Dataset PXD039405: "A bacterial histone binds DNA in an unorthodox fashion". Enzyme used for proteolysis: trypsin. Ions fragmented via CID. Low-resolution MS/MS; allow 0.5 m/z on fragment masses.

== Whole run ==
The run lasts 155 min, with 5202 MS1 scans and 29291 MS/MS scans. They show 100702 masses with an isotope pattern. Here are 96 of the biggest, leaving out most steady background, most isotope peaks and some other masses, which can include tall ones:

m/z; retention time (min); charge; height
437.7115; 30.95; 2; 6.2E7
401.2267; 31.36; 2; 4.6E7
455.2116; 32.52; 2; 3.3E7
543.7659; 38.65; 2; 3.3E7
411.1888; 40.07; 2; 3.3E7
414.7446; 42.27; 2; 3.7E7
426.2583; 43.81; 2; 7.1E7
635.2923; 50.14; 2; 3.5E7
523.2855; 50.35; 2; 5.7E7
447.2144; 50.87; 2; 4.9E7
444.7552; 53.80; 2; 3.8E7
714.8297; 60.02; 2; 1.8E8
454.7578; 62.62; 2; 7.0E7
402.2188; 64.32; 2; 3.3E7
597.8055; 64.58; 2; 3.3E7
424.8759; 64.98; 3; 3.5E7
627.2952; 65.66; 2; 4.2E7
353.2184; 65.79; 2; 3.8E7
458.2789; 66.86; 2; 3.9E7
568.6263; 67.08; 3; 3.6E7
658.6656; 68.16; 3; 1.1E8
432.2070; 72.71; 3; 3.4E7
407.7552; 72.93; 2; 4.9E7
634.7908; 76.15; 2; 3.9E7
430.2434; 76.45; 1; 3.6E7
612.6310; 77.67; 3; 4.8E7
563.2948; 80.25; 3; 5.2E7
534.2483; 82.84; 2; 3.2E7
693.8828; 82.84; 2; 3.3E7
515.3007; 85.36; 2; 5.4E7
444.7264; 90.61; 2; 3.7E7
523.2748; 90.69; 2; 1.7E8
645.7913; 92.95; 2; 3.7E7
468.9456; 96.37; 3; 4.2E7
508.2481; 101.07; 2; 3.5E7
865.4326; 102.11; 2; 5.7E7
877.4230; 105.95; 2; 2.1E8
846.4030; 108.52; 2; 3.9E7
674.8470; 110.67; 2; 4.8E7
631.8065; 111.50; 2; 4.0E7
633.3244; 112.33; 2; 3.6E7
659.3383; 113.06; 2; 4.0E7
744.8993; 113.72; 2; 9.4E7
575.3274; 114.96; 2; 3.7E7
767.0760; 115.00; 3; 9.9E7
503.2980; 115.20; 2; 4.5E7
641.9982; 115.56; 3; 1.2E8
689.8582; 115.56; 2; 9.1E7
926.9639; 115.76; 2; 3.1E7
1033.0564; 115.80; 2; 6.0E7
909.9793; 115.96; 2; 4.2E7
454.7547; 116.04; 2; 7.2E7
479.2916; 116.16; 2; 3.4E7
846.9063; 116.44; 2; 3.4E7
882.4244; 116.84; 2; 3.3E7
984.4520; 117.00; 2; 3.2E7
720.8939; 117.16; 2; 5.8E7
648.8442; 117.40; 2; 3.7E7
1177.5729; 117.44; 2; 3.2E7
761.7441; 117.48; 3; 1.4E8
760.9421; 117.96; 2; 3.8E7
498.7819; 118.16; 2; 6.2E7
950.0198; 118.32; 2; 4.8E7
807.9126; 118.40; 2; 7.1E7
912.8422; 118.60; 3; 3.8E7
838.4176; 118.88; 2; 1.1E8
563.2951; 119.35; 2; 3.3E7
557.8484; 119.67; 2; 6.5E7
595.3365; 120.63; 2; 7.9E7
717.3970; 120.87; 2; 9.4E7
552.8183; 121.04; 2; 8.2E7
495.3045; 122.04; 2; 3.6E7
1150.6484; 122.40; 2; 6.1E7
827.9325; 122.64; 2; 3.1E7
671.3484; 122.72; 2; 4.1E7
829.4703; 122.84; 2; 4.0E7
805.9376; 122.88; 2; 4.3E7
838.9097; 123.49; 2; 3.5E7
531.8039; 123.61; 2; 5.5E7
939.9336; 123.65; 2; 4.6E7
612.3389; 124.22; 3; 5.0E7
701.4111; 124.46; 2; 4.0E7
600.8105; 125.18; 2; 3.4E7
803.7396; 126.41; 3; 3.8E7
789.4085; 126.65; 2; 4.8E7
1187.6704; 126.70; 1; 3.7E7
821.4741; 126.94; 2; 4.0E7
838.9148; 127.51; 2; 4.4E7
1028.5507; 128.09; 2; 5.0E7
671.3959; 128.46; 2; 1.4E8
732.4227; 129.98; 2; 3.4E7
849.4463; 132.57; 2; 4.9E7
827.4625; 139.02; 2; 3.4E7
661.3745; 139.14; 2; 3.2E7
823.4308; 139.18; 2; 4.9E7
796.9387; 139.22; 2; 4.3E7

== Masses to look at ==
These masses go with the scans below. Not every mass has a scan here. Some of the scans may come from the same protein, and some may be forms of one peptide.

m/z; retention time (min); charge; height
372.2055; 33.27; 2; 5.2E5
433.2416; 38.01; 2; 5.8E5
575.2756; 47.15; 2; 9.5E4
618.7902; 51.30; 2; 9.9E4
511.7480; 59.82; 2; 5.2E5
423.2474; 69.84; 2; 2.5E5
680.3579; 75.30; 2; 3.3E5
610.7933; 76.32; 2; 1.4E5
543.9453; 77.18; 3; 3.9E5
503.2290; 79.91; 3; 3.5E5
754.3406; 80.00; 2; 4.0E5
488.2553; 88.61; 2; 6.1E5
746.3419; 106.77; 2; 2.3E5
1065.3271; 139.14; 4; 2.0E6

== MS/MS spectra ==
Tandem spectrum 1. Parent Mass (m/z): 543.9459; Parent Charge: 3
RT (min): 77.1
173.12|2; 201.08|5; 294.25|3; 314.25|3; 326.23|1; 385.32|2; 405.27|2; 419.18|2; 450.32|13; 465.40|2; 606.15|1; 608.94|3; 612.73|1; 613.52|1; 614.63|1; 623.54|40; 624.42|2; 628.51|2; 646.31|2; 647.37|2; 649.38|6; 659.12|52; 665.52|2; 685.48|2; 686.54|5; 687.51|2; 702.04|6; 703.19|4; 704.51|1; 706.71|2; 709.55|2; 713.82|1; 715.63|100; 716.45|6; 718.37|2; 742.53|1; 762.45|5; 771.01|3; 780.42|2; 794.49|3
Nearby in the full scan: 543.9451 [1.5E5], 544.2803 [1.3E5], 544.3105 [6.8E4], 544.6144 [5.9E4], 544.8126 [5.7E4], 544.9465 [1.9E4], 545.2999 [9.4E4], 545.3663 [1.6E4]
Peaks accounted for: b2 at 201.08 | b3 at 314.25 | b4 at 385.32 | y4 at 405.27 | y11 2+ at 623.54 | y12 2+ at 659.12 | y13 2+ at 715.63 | y14-H2O 2+ at 771.01
Assignment: AELAYLNHAELSGNK
Confidence: firm, 99%
Alternative assignments: n/a
Source protein: tRNA 2-selenouridine synthase (selU, Q6MK43)

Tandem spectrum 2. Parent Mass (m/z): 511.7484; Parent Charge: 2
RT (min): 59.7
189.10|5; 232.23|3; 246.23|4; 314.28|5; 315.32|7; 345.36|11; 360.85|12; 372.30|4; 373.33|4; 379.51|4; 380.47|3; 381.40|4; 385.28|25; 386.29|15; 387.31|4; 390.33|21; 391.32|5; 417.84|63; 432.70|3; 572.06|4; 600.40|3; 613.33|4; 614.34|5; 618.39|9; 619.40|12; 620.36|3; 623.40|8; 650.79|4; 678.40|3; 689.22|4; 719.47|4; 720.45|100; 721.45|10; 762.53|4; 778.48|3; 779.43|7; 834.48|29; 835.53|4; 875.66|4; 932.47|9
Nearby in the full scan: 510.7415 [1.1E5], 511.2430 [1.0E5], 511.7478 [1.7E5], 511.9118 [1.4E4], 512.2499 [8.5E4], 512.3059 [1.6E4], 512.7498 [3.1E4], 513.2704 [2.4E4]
Peaks accounted for: b2 at 189.10 | y2 at 232.23 | y3 at 345.36 | y6 2+ at 360.85 | a4 at 372.30 | y7 2+ at 417.84 | y5 at 623.40 | b6 at 678.40 | y6 at 720.45 | y6 iso1 at 721.45 | y7 at 834.48 | y7 iso1 at 835.53
Assignment: TSNPYDLGR
Confidence: firm, 99%
Alternative assignments: n/a
Source protein: Putative amidase (Bd2708, Q6MJR1)

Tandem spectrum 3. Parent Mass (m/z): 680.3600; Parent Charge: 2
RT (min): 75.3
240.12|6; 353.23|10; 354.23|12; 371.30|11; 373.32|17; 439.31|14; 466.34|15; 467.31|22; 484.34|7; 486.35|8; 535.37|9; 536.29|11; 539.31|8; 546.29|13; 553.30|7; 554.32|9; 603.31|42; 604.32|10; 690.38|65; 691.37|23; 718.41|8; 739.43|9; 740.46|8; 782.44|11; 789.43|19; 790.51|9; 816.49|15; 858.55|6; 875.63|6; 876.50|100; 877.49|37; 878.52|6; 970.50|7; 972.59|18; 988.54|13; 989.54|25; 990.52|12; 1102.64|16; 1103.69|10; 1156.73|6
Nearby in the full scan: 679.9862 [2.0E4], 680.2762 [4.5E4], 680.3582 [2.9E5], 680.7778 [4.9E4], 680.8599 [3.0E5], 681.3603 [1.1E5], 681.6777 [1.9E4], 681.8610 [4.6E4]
Peaks accounted for: b2-H2O at 240.12 | b3-H2O at 353.23 | b3-NH3 at 354.23 | b3 at 371.30 | b4-H2O at 466.34 | b4-NH3 at 467.31 | b4 at 484.34 | y11-H2O 2+ at 486.35 | y6 at 546.29 | b5-H2O at 553.30 | b5-NH3 at 554.32 | y7 at 603.31 | y7 iso1 at 604.32 | y8 at 690.38 | y8 iso1 at 691.37 | b7-H2O at 739.43 | y9 at 789.43 | y9 iso1 at 790.51 | y10-H2O at 858.55 | y10 at 876.50 | y10 iso1 at 877.49 | y11-NH3 at 972.59 | y11 at 989.54 | y11 iso1 at 990.52 | y12 at 1102.64 | y12 iso1 at 1103.69 | b12 at 1156.73
Assignment: QELISVSGPTGSGK
Confidence: firm, 99%
Alternative assignments: n/a
Source protein: tRNA 2-selenouridine synthase (selU, Q6MK43)

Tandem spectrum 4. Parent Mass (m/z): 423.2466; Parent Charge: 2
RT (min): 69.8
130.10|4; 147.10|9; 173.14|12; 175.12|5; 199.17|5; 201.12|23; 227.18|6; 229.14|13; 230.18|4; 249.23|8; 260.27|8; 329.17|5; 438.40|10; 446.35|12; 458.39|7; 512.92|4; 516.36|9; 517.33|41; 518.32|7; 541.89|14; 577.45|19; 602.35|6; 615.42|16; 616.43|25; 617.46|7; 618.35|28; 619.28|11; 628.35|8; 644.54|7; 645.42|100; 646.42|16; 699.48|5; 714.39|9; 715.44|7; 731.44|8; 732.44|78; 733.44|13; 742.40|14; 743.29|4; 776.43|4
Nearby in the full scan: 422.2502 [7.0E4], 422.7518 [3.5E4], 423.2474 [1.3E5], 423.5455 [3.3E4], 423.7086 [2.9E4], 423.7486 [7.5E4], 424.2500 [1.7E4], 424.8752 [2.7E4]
Peaks accounted for: y1-NH3 at 130.10 | y1 at 147.10 | a2 at 173.14 | b2 at 201.12 | y2 at 260.27 | b3 at 329.17 | y3 at 446.35 | y4 at 517.33 | y4 iso1 at 518.32 | y5-NH3 at 628.35 | y5 at 645.42 | y5 iso1 at 646.42 | b6 at 699.48 | y6-H2O at 714.39 | y6 at 732.44 | y6 iso1 at 733.44
Assignment: ISQAWLK
Confidence: firm, 99%
Alternative assignments: n/a
Source protein: tRNA 2-selenouridine synthase (selU, Q6MK43)

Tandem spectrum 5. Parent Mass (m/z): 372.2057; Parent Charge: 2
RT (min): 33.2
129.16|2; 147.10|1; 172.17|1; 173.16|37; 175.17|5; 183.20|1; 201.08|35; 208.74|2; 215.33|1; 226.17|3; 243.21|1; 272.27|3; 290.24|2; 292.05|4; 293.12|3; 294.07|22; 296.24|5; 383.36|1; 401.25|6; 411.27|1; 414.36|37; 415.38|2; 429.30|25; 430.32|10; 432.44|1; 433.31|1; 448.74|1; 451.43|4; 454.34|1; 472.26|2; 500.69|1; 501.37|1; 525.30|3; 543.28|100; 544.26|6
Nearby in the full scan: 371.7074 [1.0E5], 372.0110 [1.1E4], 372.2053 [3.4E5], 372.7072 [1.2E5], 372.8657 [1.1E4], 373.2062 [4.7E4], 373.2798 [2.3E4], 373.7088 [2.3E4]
Peaks accounted for: a2 at 173.16 | y1 at 175.17 | b2 at 201.08 | b4 at 401.25 | y4 at 414.36 | y4 iso1 at 415.38 | y5-H2O at 525.30 | y5 at 543.28 | y5 iso1 at 544.26
Assignment: SLEAAPR
Confidence: firm, 98%
Alternative assignments: n/a
Source protein: tRNA 2-selenouridine synthase (selU, Q6MK43)

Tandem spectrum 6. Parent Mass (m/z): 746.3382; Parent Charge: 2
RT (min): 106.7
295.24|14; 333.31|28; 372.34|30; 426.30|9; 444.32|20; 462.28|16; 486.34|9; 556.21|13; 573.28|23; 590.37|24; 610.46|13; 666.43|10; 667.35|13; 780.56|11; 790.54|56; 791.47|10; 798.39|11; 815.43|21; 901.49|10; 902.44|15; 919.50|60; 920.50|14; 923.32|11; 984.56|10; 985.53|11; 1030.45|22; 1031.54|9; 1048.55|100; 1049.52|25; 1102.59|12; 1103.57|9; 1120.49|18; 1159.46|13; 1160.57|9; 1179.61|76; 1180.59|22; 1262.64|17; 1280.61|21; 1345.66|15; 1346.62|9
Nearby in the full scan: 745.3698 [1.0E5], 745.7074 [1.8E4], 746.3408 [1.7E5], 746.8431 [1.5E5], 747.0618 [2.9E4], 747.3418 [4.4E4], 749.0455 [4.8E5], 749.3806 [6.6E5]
Peaks accounted for: b3-H2O at 295.24 | y2 at 333.31 | b4-H2O at 426.30 | b4 or y3-H2O at 444.32 | y3 at 462.28 | b5-NH3 at 556.21 | b5 at 573.28 | y4 at 590.37 | y6 at 790.54 | y6 iso1 at 791.47 | b7-NH3 at 798.39 | b7 at 815.43 | y7-H2O at 901.49 | b8 at 902.44 | y7 at 919.50 | y7 iso1 at 920.50 | b9 at 1030.45 | y8 at 1048.55 | y8 iso1 at 1049.52 | b10 at 1159.46 | b10 iso1 at 1160.57 | y9 at 1179.61 | y9 iso1 at 1180.59 | y10-H2O at 1262.64 | y10 at 1280.61 | b11 at 1345.66 | b11 iso1 at 1346.62
Assignment: NPTMEELSQEWK
Confidence: good, 90%
Alternative assignments: n/a
Source protein: Putative amidase (Bd2708, Q6MJR1)

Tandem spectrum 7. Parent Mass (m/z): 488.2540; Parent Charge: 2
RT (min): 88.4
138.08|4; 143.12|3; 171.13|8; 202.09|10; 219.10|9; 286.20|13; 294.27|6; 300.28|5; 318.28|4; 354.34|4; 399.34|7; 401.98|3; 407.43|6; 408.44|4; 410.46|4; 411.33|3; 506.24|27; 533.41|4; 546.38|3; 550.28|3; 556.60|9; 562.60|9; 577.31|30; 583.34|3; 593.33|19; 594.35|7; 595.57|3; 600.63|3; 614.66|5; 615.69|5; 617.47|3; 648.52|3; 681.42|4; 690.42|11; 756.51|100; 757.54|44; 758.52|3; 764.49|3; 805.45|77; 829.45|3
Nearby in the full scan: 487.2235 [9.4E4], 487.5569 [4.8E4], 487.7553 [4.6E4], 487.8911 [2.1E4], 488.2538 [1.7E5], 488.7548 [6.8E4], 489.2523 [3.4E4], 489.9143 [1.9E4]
Peaks accounted for: a2 at 143.12 | b2 at 171.13 | b3 at 286.20 | b4 at 399.34 | y4 at 506.24 | y5 at 577.31 | y6 at 690.42 | y7 at 805.45 | b8 at 829.45
Assignment: AVDLAPMMK
Confidence: firm, 99%
Alternative assignments: n/a
Source protein: Putative amidase (Bd2708, Q6MJR1)

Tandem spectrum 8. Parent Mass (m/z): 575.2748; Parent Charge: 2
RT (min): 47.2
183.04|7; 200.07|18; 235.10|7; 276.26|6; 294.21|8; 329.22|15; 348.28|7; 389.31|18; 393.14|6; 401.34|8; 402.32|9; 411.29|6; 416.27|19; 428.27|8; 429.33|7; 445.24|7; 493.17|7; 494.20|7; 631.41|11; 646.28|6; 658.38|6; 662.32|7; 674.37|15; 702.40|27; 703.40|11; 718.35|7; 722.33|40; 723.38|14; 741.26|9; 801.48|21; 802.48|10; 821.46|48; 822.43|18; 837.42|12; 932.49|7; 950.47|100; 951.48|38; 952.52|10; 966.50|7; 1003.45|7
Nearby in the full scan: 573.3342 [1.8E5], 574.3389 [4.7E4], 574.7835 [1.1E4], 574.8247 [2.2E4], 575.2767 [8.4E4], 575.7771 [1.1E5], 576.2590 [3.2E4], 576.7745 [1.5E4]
Peaks accounted for: b2-NH3 at 183.04 | b2 at 200.07 | y2 at 276.26 | b3 at 329.22 | y3 at 389.31 | y7-H2O 2+ at 402.32 | b4 at 428.27 | b6 at 646.28 | y6 at 722.33 | y6 iso1 at 723.38 | y7 at 821.46 | y7 iso1 at 822.43 | y8-H2O at 932.49 | y8 at 950.47 | y8 iso1 at 951.48 | b9 at 1003.45
Assignment: AQEVM[Oxidation]ADLEK
Confidence: firm, 99%
Alternative assignments: n/a
Source protein: tRNA 2-selenouridine synthase (selU, Q6MK43)

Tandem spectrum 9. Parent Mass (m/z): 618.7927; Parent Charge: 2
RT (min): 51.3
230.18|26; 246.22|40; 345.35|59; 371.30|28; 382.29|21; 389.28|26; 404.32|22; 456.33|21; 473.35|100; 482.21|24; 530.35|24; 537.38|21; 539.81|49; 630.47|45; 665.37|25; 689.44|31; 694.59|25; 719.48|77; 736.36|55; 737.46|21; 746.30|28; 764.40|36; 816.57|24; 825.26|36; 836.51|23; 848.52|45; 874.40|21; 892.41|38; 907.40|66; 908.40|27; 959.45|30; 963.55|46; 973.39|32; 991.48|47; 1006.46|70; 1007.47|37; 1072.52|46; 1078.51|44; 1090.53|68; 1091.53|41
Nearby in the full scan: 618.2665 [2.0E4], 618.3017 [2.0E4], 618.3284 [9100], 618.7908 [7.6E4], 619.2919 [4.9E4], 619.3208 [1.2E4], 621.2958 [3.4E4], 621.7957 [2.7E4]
Peaks accounted for: y2 or a3 at 246.22 | y3 at 345.35 | b4-H2O at 371.30 | b4 at 389.28 | y4-NH3 at 456.33 | y4 at 473.35 | y8 2+ at 482.21 | y9 2+ at 539.81 | b6 at 665.37 | y6 at 719.48 | b7-H2O at 746.30 | b7 at 764.40 | y7 at 848.52 | b8-H2O at 874.40 | b8 at 892.41 | y8 at 963.55 | b9 at 991.48 | b10-H2O at 1072.52 | y9 at 1078.51 | b10 at 1090.53 | b10 iso1 at 1091.53
Assignment: GTDDEM[Oxidation]VQVVK
Confidence: firm, 99%
Alternative assignments: n/a
Source protein: Putative amidase (Bd2708, Q6MJR1)

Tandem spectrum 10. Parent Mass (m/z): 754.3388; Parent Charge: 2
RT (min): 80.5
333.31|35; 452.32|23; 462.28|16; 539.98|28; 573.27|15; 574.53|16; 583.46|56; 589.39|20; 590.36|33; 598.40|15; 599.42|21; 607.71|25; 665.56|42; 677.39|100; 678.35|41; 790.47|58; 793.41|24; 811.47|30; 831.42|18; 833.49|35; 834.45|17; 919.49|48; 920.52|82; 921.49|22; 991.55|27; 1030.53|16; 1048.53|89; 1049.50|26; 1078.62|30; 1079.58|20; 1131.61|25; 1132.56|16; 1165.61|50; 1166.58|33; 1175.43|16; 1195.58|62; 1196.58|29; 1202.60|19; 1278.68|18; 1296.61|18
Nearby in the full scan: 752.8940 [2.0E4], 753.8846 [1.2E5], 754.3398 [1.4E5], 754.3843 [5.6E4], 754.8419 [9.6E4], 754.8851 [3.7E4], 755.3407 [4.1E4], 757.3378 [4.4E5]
Against scan 6, the neutral mass is about 16.00 Da heavier. Recurring here: that scan's y2, y3, y4, y6, y7 and y8. Moved by the same mass: that scan's b7 to 831.42, b10 to 1175.43, y9 to 1195.58, y10 to 1296.61.
Peaks accounted for: y2 at 333.31 | y3 at 462.28 | y4-NH3 at 573.27 | b5 or y9-H2O 2+ at 589.39 | y4 at 590.36 | y9 2+ at 598.40 | y5 at 677.39 | y5 iso1 at 678.35 | y6 at 790.47 | b7 at 831.42 | y7 at 919.49 | y8-H2O at 1030.53 | y8 at 1048.53 | y8 iso1 at 1049.50 | b10 at 1175.43 | y9 at 1195.58 | y9 iso1 at 1196.58 | y10-H2O at 1278.68 | y10 at 1296.61
Assignment: NPTM[Oxidation]EELSQEWK
Confidence: firm, 99%
Alternative assignments: n/a
Source protein: Putative amidase (Bd2708, Q6MJR1)

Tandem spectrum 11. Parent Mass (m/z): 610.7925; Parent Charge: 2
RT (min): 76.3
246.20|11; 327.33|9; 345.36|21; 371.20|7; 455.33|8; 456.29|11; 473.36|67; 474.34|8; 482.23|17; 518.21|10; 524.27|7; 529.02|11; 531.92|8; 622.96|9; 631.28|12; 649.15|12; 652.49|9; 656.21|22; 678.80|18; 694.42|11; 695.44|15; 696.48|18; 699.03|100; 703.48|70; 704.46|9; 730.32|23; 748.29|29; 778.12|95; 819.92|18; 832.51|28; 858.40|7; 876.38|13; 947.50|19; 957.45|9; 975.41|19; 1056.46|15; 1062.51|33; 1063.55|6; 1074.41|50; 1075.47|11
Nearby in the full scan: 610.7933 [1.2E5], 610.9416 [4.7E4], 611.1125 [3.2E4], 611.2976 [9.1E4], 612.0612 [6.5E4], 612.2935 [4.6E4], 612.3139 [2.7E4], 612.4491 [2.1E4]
Relative to scan 9, this peptide measures about 16.00 Da lighter. The peaks in common include that scan's y3 and y4. Shifted by that mass: that scan's b6 to 649.15, b7 to 748.29, b8 to 876.38, b9 to 975.41, b10 to 1074.41.
Peaks accounted for: y2 at 246.20 | y3-H2O at 327.33 | y3 at 345.36 | b4-H2O at 371.20 | y4-H2O at 455.33 | y4-NH3 at 456.29 | y4 at 473.36 | y4 iso1 at 474.34 | b5 at 518.21 | y9 2+ at 531.92 | b6-H2O at 631.28 | b6 at 649.15 | y6 at 703.48 | y6 iso1 at 704.46 | b7-H2O at 730.32 | b7 at 748.29 | y7 at 832.51 | b8-H2O at 858.40 | b8 at 876.38 | y8 at 947.50 | b9-H2O at 957.45 | b9 at 975.41 | b10-H2O at 1056.46 | y9 at 1062.51 | y9 iso1 at 1063.55 | b10 at 1074.41 | b10 iso1 at 1075.47
Assignment: GTDDEMVQVVK
Confidence: firm, 99%
Alternative assignments: n/a
Source protein: Putative amidase (Bd2708, Q6MJR1)

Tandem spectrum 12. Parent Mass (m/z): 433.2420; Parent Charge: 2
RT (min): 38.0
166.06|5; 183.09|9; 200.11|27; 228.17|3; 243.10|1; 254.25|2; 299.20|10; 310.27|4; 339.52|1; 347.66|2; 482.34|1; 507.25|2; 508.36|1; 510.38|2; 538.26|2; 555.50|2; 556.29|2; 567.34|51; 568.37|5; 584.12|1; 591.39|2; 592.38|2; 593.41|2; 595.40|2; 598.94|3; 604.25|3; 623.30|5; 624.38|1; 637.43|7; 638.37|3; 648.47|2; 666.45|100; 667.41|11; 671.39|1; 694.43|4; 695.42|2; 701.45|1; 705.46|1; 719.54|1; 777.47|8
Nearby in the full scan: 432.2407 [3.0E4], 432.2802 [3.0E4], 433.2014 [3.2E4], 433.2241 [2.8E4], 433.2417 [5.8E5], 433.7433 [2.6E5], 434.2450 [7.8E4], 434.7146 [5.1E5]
Peaks accounted for: b2-NH3 at 183.09 | b2 at 200.11 | b3 at 299.20 | y2 at 310.27 | y4 at 510.38 | y5 at 567.34 | y5 iso1 at 568.37 | y6-H2O at 648.47 | y6 at 666.45 | y6 iso1 at 667.41 | y7-NH3 at 777.47
Assignment: AQVGTVYK
Confidence: firm, 99%
Alternative assignments: n/a
Source protein: tRNA 2-selenouridine synthase (selU, Q6MK43)

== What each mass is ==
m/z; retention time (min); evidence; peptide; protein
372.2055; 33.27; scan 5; SLEAAPR; selU
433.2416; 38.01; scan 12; AQVGTVYK; selU
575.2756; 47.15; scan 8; AQEVM[Oxidation]ADLEK; selU
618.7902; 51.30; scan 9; GTDDEM[Oxidation]VQVVK; Putative amidase (Q6MJR1)
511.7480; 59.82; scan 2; TSNPYDLGR; Putative amidase (Q6MJR1)
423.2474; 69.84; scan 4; ISQAWLK; selU
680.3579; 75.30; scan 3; QELISVSGPTGSGK; selU
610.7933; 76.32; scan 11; GTDDEMVQVVK; Putative amidase (Q6MJR1)
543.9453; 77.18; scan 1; AELAYLNHAELSGNK; selU
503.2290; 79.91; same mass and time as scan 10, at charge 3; NPTM[Oxidation]EELSQEWK; Putative amidase (Q6MJR1)
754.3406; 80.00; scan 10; NPTM[Oxidation]EELSQEWK; Putative amidase (Q6MJR1)
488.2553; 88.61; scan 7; AVDLAPMMK; Putative amidase (Q6MJR1)
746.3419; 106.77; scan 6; NPTMEELSQEWK; Putative amidase (Q6MJR1)
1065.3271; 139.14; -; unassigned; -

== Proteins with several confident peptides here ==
- Scans 1, 3, 4, 5, 8 and 12: 6 peptides of tRNA 2-selenouridine synthase (selU, Q6MK43). These scans cover residues 50-57, 107-113, 144-157, 271-277 and 312-336 of its 379 residues.
- Scans 2, 6, 7, 9, 10 and 11: 4 peptides of Putative amidase (Bd2708, Q6MJR1). These scans cover residues 143-151, 234-242, 257-268 and 285-295 of its 489 residues.